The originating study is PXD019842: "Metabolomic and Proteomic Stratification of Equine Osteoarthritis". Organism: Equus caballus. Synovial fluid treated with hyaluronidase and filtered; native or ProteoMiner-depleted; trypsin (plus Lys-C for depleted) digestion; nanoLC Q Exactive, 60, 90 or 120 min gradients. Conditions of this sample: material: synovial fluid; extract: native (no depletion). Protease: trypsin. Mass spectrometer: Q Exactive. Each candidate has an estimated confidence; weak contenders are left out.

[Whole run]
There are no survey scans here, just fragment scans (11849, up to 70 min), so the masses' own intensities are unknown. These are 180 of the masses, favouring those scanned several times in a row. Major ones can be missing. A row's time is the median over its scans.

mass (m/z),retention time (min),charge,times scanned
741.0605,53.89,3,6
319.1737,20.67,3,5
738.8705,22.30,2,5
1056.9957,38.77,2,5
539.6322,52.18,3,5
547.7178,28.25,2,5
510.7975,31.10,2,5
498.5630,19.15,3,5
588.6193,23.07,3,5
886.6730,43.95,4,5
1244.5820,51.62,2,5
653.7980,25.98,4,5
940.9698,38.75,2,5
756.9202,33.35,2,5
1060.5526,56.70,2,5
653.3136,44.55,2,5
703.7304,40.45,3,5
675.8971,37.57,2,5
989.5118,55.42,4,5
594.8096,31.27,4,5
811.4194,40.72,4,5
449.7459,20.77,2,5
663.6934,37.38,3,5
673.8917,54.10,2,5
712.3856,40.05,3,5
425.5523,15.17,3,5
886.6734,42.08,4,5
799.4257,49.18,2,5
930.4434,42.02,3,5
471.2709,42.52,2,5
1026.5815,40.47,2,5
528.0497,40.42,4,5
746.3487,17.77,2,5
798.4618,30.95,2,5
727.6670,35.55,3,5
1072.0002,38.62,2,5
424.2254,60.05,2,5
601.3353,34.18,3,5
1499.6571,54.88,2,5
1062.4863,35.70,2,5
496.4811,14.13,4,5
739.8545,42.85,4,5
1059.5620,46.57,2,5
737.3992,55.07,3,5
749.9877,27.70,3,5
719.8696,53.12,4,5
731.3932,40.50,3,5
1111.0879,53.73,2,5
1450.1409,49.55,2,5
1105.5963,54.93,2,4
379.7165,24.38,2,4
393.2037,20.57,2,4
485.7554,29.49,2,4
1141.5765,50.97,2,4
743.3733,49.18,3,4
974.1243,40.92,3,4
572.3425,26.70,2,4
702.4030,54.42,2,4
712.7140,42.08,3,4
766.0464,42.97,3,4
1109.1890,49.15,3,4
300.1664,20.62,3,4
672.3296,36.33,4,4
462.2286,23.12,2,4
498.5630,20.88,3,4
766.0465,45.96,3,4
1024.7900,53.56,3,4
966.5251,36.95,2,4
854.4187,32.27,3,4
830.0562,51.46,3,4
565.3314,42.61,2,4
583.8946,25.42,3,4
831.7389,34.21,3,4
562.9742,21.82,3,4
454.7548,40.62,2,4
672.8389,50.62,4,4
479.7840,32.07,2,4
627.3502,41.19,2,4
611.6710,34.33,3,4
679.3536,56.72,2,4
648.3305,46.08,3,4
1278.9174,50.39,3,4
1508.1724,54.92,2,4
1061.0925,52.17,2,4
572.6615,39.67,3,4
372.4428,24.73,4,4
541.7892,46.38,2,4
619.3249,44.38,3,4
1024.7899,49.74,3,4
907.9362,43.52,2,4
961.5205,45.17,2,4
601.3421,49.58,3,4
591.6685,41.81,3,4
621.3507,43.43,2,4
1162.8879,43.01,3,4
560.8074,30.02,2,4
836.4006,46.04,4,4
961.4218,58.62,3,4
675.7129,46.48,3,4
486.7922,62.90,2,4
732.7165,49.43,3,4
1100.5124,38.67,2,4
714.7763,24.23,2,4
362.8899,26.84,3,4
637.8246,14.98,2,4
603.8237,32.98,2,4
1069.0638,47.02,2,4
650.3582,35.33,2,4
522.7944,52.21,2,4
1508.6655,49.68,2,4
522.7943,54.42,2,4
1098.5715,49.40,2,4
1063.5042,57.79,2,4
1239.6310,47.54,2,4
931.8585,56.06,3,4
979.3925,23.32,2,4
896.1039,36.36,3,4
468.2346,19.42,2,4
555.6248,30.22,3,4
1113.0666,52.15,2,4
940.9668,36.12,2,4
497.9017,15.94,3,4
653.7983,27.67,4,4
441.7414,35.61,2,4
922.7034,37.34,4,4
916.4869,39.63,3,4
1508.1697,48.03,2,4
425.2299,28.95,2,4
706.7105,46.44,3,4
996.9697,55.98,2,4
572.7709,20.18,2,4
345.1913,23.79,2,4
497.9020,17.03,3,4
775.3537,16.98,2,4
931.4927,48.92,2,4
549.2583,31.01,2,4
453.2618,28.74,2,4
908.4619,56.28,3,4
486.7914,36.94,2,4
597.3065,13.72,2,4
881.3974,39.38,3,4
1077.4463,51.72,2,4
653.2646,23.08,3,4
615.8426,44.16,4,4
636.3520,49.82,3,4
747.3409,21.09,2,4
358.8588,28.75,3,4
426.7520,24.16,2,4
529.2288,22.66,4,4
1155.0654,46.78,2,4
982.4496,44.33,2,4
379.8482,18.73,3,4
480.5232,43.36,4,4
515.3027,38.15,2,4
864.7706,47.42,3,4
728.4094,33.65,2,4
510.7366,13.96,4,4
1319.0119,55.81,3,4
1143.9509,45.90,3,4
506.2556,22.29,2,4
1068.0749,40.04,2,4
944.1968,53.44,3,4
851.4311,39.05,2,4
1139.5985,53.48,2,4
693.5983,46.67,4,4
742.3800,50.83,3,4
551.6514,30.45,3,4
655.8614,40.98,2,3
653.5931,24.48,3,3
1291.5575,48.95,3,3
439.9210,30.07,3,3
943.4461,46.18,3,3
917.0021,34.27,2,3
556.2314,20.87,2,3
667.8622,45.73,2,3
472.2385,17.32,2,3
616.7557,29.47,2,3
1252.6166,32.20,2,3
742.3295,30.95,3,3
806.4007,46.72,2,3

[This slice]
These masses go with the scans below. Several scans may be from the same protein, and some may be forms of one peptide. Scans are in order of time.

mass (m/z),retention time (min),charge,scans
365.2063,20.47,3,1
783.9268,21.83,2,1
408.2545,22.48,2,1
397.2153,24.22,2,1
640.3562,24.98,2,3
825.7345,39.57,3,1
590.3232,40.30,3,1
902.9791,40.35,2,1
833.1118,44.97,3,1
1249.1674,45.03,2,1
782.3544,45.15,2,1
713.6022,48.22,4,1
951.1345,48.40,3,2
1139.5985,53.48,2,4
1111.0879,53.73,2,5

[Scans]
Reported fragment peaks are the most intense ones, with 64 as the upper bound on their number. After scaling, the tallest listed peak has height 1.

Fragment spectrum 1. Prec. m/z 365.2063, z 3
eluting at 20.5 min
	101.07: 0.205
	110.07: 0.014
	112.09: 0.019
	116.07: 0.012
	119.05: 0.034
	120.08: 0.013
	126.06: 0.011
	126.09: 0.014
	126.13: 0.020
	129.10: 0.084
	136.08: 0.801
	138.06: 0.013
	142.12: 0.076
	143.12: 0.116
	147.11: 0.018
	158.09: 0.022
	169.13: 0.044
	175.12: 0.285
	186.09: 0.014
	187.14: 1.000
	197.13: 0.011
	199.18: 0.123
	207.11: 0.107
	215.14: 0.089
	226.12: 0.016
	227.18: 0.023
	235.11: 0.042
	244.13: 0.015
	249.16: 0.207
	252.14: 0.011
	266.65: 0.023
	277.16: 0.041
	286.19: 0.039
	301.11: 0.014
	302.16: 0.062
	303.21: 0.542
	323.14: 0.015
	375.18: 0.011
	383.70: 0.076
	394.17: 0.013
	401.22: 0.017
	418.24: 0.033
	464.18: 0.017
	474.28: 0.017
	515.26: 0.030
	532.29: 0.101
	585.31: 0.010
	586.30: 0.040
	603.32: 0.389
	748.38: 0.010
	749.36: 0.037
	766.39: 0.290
Top hit: TLIYANN(deam)KR (99%)
Source protein: a variant or close relative of Immmunoglobulin lambda light chain variable region (IGL, A0A0A1E6K4)
Fragment matches: Imm-R-NH3 112.09, Imm-Y 136.08, y1-NH3 158.09, y1 175.12, int AN 186.09, a2 187.14, b2-H2O 197.13, int LI-CO 199.18, int YA-CO 207.11, b2 215.14, int LI 227.18, int YA 235.11, int N(deam)K 244.13, int IY-CO 249.16, y4++ 266.65, int IY 277.16, y2-NH3 286.19, int ANN(deam) 301.11, y5++ 302.16, y2 303.21, y6-NH3++ 375.18, y6++ 383.70, y3-NH3 401.22, y3 418.24, int YANN(deam) 464.18, y4-NH3 515.26, y4 532.29, y5-NH3 586.30, y5 603.32, y6-NH3 749.36, y6 766.39

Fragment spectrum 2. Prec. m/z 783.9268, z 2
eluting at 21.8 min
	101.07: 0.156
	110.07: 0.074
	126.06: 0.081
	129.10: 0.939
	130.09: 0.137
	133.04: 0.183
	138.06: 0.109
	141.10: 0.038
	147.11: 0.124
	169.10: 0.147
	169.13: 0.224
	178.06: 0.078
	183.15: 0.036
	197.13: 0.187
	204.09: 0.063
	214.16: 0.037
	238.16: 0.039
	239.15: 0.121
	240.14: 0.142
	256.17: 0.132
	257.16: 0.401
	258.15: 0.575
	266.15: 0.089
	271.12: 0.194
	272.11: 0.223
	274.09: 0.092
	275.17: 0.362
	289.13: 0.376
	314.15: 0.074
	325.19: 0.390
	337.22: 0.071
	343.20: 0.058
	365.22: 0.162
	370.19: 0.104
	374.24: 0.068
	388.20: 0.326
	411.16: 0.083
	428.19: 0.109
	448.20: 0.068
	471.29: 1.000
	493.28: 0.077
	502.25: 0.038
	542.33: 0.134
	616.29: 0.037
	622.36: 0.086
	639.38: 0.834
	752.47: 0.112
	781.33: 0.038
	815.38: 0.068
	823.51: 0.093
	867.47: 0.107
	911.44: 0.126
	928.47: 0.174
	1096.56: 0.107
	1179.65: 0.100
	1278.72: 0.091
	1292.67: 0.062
Top hit: C(cam)KVNNQALPAPVQK (99%)
Source protein: a variant or close relative of Immunoglobulin heavy constant mu (IGHM, A0A5F5PLA4)
Fragment matches: Imm-Q 101.07, y1-H2O 129.10, y1-NH3 130.09, a1 133.04, int PA-CO 141.10, y1 147.11, int PA 169.10, int PV-CO 169.13, int PV 197.13, y2-H2O 257.16, y2-NH3 258.15, int PAP 266.15, b2-H2O 271.12, b2-NH3 272.11, y2 275.17, b2 289.13, int NQA 314.15, int PVQ 325.19, int PAPV 365.22, b3-H2O 370.19, y3 374.24, b3 388.20, int NNQA 428.19, y4 471.29, int PAPVQ 493.28, b4 502.25, y5 542.33, b5 616.29, y6-NH3 622.36, y6 639.38, y7 752.47, b7 815.38, y8 823.51, b8-NH3 911.44, b8 928.47, b10 1096.56, y11 1179.65, y12 1278.72, b12 1292.67

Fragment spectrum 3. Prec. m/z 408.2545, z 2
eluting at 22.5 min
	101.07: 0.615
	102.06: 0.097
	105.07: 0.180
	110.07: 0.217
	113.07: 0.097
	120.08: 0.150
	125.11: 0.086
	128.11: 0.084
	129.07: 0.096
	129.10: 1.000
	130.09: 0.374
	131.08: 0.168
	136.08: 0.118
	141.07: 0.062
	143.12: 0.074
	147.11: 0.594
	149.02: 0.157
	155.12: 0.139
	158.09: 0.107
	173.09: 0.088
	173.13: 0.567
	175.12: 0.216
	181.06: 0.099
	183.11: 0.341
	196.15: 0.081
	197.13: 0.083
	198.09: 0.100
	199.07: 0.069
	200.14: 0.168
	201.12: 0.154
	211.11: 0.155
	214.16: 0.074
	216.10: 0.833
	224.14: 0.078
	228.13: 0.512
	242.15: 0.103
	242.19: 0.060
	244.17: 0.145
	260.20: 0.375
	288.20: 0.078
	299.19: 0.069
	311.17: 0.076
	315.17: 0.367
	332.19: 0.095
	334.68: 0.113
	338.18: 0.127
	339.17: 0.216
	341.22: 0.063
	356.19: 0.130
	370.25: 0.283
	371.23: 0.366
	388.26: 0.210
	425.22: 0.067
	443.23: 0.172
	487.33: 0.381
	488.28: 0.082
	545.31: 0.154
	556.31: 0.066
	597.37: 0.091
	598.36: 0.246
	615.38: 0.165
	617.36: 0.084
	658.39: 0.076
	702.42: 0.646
Top hit: LSQVQLK (99%)
Source protein: Immunoglobulin heavy constant mu (IGHM, H9GZQ9)
Fragment matches: Imm-Q 101.07, y1-H2O 129.10, y1-NH3 130.09, y1 147.11, a2 173.13, b2-H2O 183.11, b2 201.12, y2-H2O 242.19, y4++ 244.17, y2 260.20, b3-H2O 311.17, int SQV 315.17, int VQL 341.22, int QVQ 356.19, y3-H2O 370.25, y3-NH3 371.23, y3 388.26, int SQVQ 443.23, y4 487.33, b5 556.31, y5-NH3 598.36, y5 615.38, y6 702.42

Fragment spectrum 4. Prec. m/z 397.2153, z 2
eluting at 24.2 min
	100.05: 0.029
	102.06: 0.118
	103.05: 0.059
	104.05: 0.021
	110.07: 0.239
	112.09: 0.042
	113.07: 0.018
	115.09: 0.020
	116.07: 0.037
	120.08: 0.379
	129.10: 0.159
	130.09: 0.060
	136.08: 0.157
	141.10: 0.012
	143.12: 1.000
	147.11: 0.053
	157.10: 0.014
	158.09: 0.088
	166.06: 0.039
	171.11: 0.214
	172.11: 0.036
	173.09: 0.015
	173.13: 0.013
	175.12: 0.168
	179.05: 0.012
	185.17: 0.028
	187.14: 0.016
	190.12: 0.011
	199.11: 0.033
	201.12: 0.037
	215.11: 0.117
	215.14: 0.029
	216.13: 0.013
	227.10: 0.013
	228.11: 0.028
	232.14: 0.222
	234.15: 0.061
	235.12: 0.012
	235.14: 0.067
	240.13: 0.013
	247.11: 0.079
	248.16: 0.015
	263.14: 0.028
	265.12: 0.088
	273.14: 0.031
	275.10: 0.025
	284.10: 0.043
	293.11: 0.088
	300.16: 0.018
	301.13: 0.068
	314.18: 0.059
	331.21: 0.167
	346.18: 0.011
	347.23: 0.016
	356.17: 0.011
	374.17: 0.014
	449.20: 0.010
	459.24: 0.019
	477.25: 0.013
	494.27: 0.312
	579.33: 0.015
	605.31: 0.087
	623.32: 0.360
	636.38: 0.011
Top hit: not identified

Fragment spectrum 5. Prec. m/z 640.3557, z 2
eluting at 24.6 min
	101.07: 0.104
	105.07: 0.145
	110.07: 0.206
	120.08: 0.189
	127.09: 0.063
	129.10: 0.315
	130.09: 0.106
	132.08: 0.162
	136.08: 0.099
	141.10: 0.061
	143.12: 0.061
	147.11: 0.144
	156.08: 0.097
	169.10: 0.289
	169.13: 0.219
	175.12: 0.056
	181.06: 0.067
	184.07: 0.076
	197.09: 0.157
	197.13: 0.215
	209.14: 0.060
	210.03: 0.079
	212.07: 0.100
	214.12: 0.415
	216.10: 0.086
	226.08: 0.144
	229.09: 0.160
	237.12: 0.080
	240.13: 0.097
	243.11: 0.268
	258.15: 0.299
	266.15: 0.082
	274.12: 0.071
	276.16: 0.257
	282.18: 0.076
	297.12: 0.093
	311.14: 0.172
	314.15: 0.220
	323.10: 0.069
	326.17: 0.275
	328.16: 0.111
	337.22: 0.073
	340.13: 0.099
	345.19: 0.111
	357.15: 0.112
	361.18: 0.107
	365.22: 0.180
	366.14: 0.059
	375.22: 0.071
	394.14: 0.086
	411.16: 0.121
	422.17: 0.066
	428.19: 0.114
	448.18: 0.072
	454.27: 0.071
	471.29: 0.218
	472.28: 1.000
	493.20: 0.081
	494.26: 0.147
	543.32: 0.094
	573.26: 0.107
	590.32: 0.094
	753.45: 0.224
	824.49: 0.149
Top hit: VNNQALPAPVQ(deam)K (99%)
Source protein: a variant or close relative of Immunoglobulin heavy constant mu (IGHM, A0A5F5PLA4)
Fragment matches: Imm-Q 101.07, y1-H2O 129.10, y1-NH3 130.09, y1 147.11, b2-NH3 197.09, b2 214.12, y2-H2O 258.15, int PAP 266.15, y2 276.16, int ALP 282.18, b3-NH3 311.14, int NQA 314.15, int PVQ(deam) 326.17, b3 328.16, int NNQ 357.15, int PAPV 365.22, y3 375.22, int NNQA 428.19, y4-H2O 454.27, y4 472.28, int PAPVQ(deam) 494.26, y5 543.32, y7 753.45, y8 824.49

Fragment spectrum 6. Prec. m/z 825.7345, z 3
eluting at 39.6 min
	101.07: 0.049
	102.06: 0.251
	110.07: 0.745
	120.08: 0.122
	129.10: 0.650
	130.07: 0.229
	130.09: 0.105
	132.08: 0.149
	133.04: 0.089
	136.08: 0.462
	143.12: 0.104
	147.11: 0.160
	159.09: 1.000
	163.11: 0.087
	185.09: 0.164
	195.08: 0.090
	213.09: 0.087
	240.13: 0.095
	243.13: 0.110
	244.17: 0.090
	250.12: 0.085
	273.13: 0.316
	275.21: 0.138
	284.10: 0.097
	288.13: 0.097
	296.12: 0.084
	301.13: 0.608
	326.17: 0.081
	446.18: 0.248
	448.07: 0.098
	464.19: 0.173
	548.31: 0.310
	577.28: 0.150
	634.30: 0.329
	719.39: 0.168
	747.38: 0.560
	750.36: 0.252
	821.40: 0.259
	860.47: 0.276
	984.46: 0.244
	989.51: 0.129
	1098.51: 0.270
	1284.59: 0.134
Top hit: HYYIGIIETTWNYASDSGEKK (99%)
Source protein: Ceruloplasmin (CP, F6PQ46)
Fragment matches: Imm-E 102.06, Imm-H 110.07, y1-H2O 129.10, y1-NH3 130.09, Imm-Y 136.08, y1 147.11, Imm-W 159.09, int IE 243.13, a2 273.13, y2 275.21, int TW 288.13, b2 301.13, b3-H2O 446.18, b3 464.19, y5 548.31, b4 577.28, b5 634.30, a6 719.39, b6 747.38, y7 750.36, y8 821.40, b7 860.47, y9 984.46, b8 989.51, y10 1098.51, y11 1284.59

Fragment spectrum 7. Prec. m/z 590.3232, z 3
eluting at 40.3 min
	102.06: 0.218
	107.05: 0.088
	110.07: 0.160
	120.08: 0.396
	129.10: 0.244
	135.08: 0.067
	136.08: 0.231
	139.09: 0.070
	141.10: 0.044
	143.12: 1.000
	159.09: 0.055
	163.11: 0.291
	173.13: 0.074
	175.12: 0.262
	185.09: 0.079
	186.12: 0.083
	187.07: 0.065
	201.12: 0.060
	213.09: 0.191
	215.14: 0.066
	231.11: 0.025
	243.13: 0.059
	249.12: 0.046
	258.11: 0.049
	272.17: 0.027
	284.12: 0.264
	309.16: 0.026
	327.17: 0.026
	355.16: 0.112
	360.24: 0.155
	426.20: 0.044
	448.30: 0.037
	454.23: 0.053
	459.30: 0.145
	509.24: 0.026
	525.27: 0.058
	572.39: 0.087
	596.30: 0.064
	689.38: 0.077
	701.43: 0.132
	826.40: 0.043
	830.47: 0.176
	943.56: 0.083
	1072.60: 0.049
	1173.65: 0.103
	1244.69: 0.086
Top hit: (cam)-LPDAAATELEELVGKR (70%) or anything else (30%)
Source protein: Vitamin D-binding protein (GC, F6T0P6), if the peptide is right
Fragment matches: Imm-E 102.06, a1 143.12, y1 175.12, int PD-CO 185.09, int GK 186.12, int DA 187.07, int PD 213.09, int EL-CO 215.14, int EL 243.13, int DAA 258.11, int PDA 284.12, int PDAA 355.16, y3 360.24, int PDAAA 426.20, b4 454.23, y4 459.30, b5 525.27, y5 572.39, b6 596.30, y6 701.43, b8 826.40, y7 830.47, y8 943.56, y9 1072.60, y10 1173.65, y11 1244.69

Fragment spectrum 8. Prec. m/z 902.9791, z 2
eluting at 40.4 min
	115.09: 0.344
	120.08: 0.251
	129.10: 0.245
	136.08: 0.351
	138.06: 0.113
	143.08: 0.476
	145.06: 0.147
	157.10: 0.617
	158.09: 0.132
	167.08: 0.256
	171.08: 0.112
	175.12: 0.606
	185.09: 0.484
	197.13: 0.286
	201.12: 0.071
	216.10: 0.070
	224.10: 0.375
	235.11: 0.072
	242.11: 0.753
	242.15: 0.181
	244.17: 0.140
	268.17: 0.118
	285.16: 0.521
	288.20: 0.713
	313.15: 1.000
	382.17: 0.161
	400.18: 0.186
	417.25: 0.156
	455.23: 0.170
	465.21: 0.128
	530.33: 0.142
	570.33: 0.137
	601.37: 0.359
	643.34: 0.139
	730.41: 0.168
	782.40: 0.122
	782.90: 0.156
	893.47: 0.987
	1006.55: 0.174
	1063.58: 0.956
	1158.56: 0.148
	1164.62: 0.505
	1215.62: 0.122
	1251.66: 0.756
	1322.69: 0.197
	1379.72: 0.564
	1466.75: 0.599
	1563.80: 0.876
Top hit: AAVPSGASTGIYEALELR (99%)
Source protein: phosphopyruvate hydratase (ENO1, A0A3Q2IEM4)
Fragment matches: a2 115.09, Imm-Y 136.08, b2 143.08, int SG 145.06, int PS-CO 157.10, y1-NH3 158.09, int PS-H2O 167.08, y1 175.12, int PS 185.09, int VP 197.13, int SGA 216.10, int PSG-H2O 224.10, int PSG 242.11, b3 242.15, int AVP 268.17, y2 288.20, int PSGA 313.15, int PSGAS 400.18, y3 417.25, y4 530.33, y5 601.37, y6 730.41, y15++ 782.40, y15++ 13C 782.90, y7 893.47, y8 1006.55, y9 1063.58, y10 1164.62, y11 1251.66, y12 1322.69, y13 1379.72, y14 1466.75, y15 1563.80

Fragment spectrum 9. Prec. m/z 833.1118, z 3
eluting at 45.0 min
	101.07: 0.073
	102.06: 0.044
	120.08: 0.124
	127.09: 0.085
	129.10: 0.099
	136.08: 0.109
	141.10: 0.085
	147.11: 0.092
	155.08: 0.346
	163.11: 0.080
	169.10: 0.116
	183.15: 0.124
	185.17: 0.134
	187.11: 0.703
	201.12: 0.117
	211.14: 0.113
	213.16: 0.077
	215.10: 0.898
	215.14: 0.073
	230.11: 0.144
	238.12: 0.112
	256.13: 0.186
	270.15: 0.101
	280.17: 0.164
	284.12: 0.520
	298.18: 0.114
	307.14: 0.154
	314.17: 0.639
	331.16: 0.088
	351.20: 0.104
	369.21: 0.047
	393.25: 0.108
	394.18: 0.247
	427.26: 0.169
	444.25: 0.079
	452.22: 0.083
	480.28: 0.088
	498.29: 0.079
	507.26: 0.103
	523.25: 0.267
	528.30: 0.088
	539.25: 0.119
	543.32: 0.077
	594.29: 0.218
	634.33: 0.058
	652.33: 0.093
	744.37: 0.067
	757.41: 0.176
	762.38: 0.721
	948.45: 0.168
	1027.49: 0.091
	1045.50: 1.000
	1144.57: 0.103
Top hit: DVVLTQTPLSLSVVPGEPASISC(cam)K (99%)
Source protein: Ig-like domain-containing protein (A0A3Q2HG43)
Fragment matches: Imm-Q 101.07, Imm-E 102.06, int PG-CO 127.09, y1-H2O 129.10, int PA-CO 141.10, y1 147.11, int PG 155.08, int PA 169.10, int PL-CO 183.15, int VL-CO 185.17, a2 187.11, int LS 201.12, int PL 211.14, int VL 213.16, b2 215.10, int LT 215.14, int TQ 230.11, int PAS-H2O 238.12, int PAS 256.13, int PLS-H2O 280.17, int PGE 284.12, int PLS 298.18, y2 307.14, b3 314.17, int TQT 331.16, int PASI 369.21, y3 394.18, b4 427.26, int LTQT 444.25, int PGEPA 452.22, int PLSLS 498.29, y4 507.26, y10++ 523.25, b5 528.30, int PGEPAS 539.25, y5 594.29, y7-H2O 744.37, b7 757.41, y7 762.38, y9 948.45, y10-H2O 1027.49, y10 1045.50, y11 1144.57

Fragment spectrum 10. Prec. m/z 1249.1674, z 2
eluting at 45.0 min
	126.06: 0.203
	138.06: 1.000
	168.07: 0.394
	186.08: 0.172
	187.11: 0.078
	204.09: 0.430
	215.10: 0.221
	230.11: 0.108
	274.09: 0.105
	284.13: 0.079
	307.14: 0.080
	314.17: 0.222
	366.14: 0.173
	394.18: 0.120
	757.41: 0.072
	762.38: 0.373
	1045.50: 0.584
The same neutral mass as scan 9, in a different charge state and at about the same time. The peaks in common include scan 9's b2, b3, b7, y2, y3, y7 and y10.
Top hit: DVVLTQTPLSLSVVPGEPASISC(cam)K (90%)
Source protein: Ig-like domain-containing protein (A0A3Q2HG43)
Fragment matches: a2 187.11, b2 215.10, int PGE 284.13, y2 307.14, b3 314.17, y3 394.18, b7 757.41, y7 762.38, y10 1045.50

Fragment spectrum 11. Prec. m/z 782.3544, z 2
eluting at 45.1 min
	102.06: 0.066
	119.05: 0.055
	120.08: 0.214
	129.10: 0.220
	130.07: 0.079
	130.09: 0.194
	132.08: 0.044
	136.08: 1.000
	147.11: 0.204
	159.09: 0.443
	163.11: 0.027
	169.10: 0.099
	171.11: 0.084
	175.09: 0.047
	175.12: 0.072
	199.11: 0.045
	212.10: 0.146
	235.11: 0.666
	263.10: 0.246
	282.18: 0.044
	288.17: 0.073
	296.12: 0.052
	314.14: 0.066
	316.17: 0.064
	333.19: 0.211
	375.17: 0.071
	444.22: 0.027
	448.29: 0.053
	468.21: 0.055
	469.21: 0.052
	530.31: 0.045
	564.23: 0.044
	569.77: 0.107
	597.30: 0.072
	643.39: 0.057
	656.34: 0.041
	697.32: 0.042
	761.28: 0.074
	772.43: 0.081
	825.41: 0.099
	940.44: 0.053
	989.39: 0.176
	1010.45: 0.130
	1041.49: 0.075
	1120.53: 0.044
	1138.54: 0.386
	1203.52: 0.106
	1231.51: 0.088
Top hit: DFYPTDIDIEWK with a sodium ion in place of a proton (+21.982 Da) (unlocalised) (90%)
Source protein: Immunoglobulin heavy constant mu (IGHM, A0A5F5PLA4)
Fragment matches: Imm-F 120.08, y1-H2O 129.10, y1-NH3 130.09, Imm-Y 136.08, y1 147.11, Imm-W 159.09, int PT-CO 171.11, int PT 199.11, a2 235.11, b2 263.10, int PTD-H2O 296.12, int PTD 314.14, y2-NH3 316.17, y2 333.19, y9++ 569.77, y4 597.30, y6 825.41, y7 940.44, y8 1041.49, y9-H2O 1120.53, y9 1138.54, a10 1203.52, b10 1231.51

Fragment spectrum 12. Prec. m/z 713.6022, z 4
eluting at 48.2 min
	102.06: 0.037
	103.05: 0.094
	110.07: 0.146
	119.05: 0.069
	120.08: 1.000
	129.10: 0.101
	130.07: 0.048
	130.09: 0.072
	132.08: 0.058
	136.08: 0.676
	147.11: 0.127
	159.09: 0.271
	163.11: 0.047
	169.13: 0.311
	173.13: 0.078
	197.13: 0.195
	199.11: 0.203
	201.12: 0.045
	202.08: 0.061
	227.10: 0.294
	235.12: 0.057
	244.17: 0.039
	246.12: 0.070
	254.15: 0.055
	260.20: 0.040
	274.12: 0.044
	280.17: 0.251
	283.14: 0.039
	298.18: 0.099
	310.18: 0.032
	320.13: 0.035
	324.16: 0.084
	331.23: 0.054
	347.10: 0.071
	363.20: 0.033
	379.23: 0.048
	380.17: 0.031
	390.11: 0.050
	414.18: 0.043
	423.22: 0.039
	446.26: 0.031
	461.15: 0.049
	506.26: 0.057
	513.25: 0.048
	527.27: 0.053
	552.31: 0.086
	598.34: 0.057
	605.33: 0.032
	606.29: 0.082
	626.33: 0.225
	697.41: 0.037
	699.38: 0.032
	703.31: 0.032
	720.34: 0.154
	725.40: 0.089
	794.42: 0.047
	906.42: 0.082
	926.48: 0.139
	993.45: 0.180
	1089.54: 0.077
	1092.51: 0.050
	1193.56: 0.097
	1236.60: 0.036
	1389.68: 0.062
Top hit: VPVGC(cam)LVSNYFPEPVTVSWNC(cam)DALK (99%)
Source protein: Immunoglobulin heavy constant mu (IGHM, H9GZQ9)
Fragment matches: Imm-E 102.06, Imm-F 120.08, y1-H2O 129.10, y1-NH3 130.09, Imm-Y 136.08, y1 147.11, Imm-W 159.09, a2 169.13, int VT-CO 173.13, b2 197.13, int PE-CO 199.11, int VT 201.12, int SN 202.08, int PE 227.10, int SW-CO 246.12, int PVG 254.15, y2 260.20, int SW 274.12, int PVT-H2O 280.17, int PVT 298.18, int PEP 324.16, y3 331.23, int C(cam)DA 347.10, int NC(cam)D 390.11, int PVGC(cam) 414.18, int PEPV 423.22, y4 446.26, int NC(cam)DA 461.15, b5 513.25, int PVGC(cam)L 527.27, a6 598.34, y5 606.29, b6 626.33, a7 697.41, y6-NH3 703.31, y6 720.34, b7 725.40, b8-H2O 794.42, y7 906.42, b9 926.48, y8 993.45, b10 1089.54, y9 1092.51, y10 1193.56, b11 1236.60, y12 1389.68

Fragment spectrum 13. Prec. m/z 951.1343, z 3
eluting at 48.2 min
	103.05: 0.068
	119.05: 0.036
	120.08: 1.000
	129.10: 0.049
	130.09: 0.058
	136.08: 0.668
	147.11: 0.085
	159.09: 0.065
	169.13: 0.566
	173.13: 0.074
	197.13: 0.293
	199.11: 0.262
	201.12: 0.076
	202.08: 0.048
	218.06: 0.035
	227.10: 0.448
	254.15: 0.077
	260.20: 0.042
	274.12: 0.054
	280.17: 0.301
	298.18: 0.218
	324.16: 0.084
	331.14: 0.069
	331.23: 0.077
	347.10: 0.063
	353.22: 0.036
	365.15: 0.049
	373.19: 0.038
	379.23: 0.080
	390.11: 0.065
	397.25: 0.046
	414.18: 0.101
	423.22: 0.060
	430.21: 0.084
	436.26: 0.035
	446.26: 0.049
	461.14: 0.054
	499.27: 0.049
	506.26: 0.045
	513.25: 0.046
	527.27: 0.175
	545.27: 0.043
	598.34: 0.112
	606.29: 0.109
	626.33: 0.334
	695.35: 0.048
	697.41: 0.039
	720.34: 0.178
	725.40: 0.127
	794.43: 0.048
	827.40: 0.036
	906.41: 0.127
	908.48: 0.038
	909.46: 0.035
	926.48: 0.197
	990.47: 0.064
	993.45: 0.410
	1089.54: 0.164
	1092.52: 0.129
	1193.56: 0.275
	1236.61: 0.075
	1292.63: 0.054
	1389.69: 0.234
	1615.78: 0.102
Same neutral mass as scan 12, at another charge and at about the same time. Shared peaks include that scan's y4, y5, y6, y7, y8, y9, y10 and y12.
Top hit: VPVGC(cam)LVSNYFPEPVTVSWNC(cam)DALK (99%)
Source protein: Immunoglobulin heavy constant mu (IGHM, H9GZQ9)
Fragment matches: Imm-F 120.08, y1-H2O 129.10, y1-NH3 130.09, Imm-Y 136.08, y1 147.11, Imm-W 159.09, a2 169.13, int VT-CO 173.13, b2 197.13, int PE-CO 199.11, int VT 201.12, int SN 202.08, int GC(cam) 218.06, int PE 227.10, int PVG 254.15, y2 260.20, int SW 274.12, int PVT-H2O 280.17, int PVT 298.18, int PEP 324.16, int GC(cam)L 331.14, y3 331.23, int C(cam)DA 347.10, b4 353.22, int SNY 365.15, int C(cam)LV 373.19, int NC(cam)D 390.11, int PVTV 397.25, int PVGC(cam) 414.18, int PEPV 423.22, int VGC(cam)L 430.21, y4 446.26, int NC(cam)DA 461.14, b5 513.25, int PVGC(cam)L 527.27, a6 598.34, y5 606.29, b6 626.33, y12++ 695.35, a7 697.41, y6 720.34, b7 725.40, b8-H2O 794.43, y7 906.41, b9-NH3 909.46, b9 926.48, y8 993.45, b10 1089.54, y9 1092.52, y10 1193.56, b11 1236.61, y11 1292.63, y12 1389.69, y14 1615.78

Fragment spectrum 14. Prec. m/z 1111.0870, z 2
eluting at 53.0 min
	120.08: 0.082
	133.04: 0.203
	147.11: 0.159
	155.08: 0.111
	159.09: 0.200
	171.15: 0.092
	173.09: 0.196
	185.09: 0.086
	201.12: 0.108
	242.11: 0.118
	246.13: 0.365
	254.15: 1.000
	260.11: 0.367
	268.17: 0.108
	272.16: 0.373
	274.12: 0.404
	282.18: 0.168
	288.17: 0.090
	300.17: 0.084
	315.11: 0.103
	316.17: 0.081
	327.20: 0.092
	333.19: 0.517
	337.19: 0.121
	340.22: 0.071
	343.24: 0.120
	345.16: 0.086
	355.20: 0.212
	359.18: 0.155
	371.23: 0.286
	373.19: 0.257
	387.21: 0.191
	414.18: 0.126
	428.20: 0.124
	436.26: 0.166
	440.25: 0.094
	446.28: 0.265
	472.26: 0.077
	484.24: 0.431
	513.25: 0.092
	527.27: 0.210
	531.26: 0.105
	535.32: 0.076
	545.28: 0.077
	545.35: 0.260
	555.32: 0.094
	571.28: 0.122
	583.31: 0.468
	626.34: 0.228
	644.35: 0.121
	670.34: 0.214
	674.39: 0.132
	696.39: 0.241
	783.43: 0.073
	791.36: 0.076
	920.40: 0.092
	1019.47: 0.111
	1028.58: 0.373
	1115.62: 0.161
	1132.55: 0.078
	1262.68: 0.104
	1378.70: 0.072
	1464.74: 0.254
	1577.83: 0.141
Top hit: ATVVC(cam)LISDFSPSGLEVIWK (99%)
Source protein: Immmunoglobulin lambda light chain variable region (IGL, A0A0A1E6K4)
Fragment matches: Imm-F 120.08, Imm-C(cam) 133.04, y1 147.11, b2-H2O 155.08, Imm-W 159.09, b2 173.09, int SP 185.09, int TV 201.12, int PSG 242.11, int C(cam)L-CO 246.13, b3-H2O 254.15, int VC(cam) 260.11, b3 272.16, int C(cam)L 274.12, int IW 300.17, y2-NH3 316.17, y2 333.19, a4 343.24, int PSGL 355.20, int VVC(cam) 359.18, b4 371.23, int VC(cam)L 373.19, int C(cam)LI 387.21, y3 446.28, int VVC(cam)L 472.26, int PSGLE 484.24, b5-H2O 513.25, b5 531.26, y4 545.35, int PSGLEV 583.31, b6-H2O 626.34, b6 644.35, y5 674.39, y9 1028.58, y10 1115.62, y11 1262.68, y13 1464.74, y14 1577.83

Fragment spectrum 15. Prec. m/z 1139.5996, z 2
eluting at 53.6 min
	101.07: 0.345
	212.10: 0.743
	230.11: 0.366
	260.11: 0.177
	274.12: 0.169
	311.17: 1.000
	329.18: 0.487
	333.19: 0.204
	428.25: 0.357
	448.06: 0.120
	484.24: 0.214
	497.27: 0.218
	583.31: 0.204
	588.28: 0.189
Top hit: (cam)-ATVVC(cam)LISDFSPSGLEVIWK (40%) or anything else (60%)
Source protein: Immmunoglobulin lambda light chain variable region (IGL, A0A0A1E6K4), if the peptide is right
Fragment matches: a1 101.07, b2-H2O 212.10, b2 230.11, int VC(cam) 260.11, int C(cam)L 274.12, b3-H2O 311.17, b3 329.18, y2 333.19, b4 428.25, int PSGLE 484.24, int PSGLEV 583.31, b5 588.28

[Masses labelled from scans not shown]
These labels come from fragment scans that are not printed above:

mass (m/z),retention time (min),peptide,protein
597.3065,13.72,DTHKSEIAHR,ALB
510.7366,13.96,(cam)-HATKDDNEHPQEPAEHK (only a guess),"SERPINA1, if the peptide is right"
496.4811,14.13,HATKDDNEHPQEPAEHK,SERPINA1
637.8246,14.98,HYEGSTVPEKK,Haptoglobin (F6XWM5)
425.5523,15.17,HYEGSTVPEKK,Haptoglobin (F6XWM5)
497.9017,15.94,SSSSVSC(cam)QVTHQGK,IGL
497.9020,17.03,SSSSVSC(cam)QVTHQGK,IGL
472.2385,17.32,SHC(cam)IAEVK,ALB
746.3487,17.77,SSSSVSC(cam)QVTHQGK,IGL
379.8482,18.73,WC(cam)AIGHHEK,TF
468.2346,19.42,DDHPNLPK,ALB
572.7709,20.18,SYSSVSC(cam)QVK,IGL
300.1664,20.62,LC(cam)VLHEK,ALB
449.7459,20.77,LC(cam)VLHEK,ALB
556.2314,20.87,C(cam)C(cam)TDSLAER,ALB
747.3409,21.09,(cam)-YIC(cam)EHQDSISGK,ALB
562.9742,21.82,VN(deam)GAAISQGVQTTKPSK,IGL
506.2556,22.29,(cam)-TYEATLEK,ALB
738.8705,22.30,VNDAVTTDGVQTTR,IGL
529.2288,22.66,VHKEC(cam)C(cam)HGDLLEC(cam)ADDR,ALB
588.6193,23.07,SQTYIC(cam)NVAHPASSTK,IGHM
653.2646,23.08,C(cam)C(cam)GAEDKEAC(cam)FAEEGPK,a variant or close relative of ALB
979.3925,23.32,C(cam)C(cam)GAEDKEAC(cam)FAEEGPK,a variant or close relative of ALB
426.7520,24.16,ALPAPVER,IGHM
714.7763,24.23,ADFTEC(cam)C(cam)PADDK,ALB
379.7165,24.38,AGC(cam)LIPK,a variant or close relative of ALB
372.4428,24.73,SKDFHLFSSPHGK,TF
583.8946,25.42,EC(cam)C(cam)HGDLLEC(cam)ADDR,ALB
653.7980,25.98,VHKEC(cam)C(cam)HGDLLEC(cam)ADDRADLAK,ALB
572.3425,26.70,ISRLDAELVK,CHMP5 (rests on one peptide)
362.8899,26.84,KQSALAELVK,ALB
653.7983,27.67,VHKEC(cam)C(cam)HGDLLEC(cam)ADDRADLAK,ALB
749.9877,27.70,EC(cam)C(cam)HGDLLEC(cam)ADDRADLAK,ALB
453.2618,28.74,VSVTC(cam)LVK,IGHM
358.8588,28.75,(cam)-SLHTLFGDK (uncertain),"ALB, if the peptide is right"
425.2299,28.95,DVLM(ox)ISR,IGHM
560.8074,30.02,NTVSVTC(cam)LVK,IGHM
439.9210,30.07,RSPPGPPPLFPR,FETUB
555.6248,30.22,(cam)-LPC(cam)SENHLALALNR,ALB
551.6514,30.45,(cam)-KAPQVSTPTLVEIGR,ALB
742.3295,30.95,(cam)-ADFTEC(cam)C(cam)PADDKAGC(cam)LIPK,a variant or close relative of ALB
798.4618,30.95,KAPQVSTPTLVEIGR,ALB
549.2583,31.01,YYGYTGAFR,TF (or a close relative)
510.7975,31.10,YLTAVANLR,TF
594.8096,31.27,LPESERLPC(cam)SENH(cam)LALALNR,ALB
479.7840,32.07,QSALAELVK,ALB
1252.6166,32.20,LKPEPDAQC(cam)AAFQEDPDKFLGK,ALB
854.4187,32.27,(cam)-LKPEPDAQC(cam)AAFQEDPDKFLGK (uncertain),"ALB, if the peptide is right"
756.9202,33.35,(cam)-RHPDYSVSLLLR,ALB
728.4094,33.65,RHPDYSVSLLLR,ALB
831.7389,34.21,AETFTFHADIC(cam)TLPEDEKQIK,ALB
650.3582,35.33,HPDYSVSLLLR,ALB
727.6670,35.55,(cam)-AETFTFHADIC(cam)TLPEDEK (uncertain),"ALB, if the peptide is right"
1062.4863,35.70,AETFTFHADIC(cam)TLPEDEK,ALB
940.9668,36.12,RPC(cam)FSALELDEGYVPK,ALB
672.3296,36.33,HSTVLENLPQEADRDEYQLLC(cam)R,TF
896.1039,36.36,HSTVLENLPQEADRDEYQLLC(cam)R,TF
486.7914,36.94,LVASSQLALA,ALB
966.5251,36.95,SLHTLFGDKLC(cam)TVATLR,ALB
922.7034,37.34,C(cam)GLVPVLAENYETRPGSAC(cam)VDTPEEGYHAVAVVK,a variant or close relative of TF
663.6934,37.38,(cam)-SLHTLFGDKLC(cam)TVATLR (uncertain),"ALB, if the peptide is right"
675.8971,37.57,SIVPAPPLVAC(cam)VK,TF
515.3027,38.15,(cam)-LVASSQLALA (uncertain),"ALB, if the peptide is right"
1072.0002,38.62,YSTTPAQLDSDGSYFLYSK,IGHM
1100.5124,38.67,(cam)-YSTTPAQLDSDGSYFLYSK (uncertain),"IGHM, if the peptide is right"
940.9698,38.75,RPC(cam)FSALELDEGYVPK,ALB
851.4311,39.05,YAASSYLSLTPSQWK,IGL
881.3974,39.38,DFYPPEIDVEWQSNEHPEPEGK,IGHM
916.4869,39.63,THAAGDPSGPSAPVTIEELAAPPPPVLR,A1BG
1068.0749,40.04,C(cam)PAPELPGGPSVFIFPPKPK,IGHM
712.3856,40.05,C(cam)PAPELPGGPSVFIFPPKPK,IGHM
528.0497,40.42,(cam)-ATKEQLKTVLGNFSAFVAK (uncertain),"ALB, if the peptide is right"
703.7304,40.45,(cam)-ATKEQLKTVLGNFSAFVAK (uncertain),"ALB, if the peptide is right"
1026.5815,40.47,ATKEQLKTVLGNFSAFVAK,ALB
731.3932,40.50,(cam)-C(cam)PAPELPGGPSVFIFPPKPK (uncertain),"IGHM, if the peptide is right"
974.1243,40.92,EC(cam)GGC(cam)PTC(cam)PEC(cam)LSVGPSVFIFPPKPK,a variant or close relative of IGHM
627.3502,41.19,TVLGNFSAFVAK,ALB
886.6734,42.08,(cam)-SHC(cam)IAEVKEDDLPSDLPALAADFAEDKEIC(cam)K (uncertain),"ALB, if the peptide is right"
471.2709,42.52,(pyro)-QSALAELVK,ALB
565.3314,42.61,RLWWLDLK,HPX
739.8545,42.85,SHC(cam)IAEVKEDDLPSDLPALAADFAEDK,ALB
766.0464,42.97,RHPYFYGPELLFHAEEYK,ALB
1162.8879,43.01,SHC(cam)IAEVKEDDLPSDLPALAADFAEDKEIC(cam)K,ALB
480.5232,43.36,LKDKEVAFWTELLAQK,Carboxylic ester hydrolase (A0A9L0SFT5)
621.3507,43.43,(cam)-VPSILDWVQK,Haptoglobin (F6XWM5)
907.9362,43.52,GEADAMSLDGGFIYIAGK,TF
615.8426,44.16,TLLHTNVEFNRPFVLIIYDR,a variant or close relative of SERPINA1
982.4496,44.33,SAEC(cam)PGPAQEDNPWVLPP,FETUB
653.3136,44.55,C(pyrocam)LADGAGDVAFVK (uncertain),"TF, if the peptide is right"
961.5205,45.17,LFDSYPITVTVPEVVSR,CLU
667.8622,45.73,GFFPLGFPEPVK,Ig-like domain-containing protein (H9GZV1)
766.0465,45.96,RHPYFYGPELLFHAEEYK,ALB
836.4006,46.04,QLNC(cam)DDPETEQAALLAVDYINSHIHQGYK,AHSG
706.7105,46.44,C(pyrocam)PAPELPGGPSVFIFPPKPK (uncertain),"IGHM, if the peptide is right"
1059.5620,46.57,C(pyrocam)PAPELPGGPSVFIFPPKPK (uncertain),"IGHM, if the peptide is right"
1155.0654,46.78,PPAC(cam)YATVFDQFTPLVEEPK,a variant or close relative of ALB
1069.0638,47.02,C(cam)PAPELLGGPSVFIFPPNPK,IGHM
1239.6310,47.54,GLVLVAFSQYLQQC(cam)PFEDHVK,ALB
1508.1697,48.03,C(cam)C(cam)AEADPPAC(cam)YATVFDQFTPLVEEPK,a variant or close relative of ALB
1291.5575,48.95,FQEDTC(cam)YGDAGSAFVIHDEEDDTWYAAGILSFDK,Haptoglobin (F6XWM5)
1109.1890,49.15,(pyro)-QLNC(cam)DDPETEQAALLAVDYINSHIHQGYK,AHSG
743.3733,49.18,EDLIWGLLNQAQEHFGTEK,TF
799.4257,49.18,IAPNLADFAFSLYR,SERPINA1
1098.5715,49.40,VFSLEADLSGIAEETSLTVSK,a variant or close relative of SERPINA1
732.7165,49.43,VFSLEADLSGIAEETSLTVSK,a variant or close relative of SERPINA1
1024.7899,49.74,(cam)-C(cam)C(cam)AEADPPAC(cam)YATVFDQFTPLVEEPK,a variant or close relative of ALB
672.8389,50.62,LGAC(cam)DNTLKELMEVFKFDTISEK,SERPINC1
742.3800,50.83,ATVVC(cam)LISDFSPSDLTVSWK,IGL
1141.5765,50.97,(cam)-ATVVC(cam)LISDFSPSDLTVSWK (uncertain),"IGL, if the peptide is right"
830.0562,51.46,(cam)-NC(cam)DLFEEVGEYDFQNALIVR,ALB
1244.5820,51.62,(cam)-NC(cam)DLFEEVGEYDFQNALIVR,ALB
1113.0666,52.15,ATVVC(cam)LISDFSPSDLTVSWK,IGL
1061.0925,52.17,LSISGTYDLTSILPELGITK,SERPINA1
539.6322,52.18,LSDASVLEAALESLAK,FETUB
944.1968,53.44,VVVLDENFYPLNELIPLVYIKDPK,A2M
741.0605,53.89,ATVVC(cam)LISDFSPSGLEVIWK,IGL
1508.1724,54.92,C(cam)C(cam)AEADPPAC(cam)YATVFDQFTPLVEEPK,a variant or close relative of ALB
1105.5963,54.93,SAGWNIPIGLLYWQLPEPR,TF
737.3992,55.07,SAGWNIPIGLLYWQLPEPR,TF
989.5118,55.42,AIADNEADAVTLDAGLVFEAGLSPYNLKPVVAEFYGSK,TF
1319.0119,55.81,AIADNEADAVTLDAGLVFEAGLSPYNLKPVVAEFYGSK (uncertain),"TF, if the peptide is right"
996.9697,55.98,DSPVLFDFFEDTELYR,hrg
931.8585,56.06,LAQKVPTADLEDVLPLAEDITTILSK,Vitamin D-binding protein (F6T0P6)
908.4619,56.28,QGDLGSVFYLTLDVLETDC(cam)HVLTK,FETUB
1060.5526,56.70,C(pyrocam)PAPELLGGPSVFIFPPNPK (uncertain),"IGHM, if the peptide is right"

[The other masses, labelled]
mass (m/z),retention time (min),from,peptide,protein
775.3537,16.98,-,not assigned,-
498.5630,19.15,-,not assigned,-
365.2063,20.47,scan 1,TLIYANN(deam)KR,a variant or close relative of IGL
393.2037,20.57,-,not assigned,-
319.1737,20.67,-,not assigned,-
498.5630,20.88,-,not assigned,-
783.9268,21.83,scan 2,C(cam)KVNNQALPAPVQK,a variant or close relative of IGHM
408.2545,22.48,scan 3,LSQVQLK,IGHM
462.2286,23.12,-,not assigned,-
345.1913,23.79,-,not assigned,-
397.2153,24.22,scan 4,not assigned,-
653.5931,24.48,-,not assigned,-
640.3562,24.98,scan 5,VNNQALPAPVQ(deam)K,a variant or close relative of IGHM
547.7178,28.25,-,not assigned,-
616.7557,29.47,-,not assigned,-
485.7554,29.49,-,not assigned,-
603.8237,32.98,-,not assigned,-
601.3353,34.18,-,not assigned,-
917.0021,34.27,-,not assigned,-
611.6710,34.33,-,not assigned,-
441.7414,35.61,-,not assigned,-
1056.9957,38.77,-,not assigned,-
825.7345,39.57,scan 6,HYYIGIIETTWNYASDSGEKK,Ceruloplasmin (F6PQ46)
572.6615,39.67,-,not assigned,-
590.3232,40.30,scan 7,(cam)-LPDAAATELEELVGKR (uncertain),"Vitamin D-binding protein (F6T0P6), if the peptide is right"
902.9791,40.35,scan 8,AAVPSGASTGIYEALELR,ENO1
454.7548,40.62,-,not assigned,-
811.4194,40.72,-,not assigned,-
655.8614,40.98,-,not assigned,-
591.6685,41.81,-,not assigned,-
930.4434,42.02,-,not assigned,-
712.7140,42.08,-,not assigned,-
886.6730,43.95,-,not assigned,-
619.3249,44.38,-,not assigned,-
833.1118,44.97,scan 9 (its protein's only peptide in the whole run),DVVLTQTPLSLSVVPGEPASISC(cam)K,Ig-like domain-containing protein (A0A3Q2HG43) (rests on one peptide)
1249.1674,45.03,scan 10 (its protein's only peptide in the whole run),DVVLTQTPLSLSVVPGEPASISC(cam)K,Ig-like domain-containing protein (A0A3Q2HG43) (rests on one peptide)
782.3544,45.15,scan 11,DFYPTDIDIEWK with a sodium ion in place of a proton (+21.982 Da); the site is not settled,IGHM
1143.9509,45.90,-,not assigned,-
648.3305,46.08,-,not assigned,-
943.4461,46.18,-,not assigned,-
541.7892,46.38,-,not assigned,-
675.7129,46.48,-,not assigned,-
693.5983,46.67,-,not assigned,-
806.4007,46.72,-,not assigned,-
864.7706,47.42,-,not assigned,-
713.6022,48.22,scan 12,VPVGC(cam)LVSNYFPEPVTVSWNC(cam)DALK,IGHM
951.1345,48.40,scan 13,VPVGC(cam)LVSNYFPEPVTVSWNC(cam)DALK,IGHM
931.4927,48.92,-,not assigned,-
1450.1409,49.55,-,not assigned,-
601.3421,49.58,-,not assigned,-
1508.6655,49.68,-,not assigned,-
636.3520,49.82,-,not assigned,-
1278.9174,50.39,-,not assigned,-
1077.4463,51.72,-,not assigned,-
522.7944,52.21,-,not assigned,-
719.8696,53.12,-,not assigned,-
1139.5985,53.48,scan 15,(cam)-ATVVC(cam)LISDFSPSGLEVIWK (only a guess),"IGL, if the peptide is right"
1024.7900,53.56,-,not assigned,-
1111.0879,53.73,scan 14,ATVVC(cam)LISDFSPSGLEVIWK,IGL
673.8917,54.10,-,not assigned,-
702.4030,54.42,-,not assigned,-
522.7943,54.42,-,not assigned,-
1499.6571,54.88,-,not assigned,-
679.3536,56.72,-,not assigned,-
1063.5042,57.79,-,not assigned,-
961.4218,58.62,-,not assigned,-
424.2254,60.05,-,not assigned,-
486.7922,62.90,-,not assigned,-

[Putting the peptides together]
- Scans 1 and 14: 2 peptides of Immmunoglobulin lambda light chain variable region (IGL, A0A0A1E6K4) or of its close relatives. Scan 15 may belong here too.
- Scans 2, 5 and 11: 3 peptides of Immunoglobulin heavy constant mu (IGHM, A0A5F5PLA4) or of its close relatives.
- Scans 3, 12 and 13: 2 peptides of Immunoglobulin heavy constant mu (IGHM, H9GZQ9). These scans cover residues 18-24 and 152-176 of its 525 residues.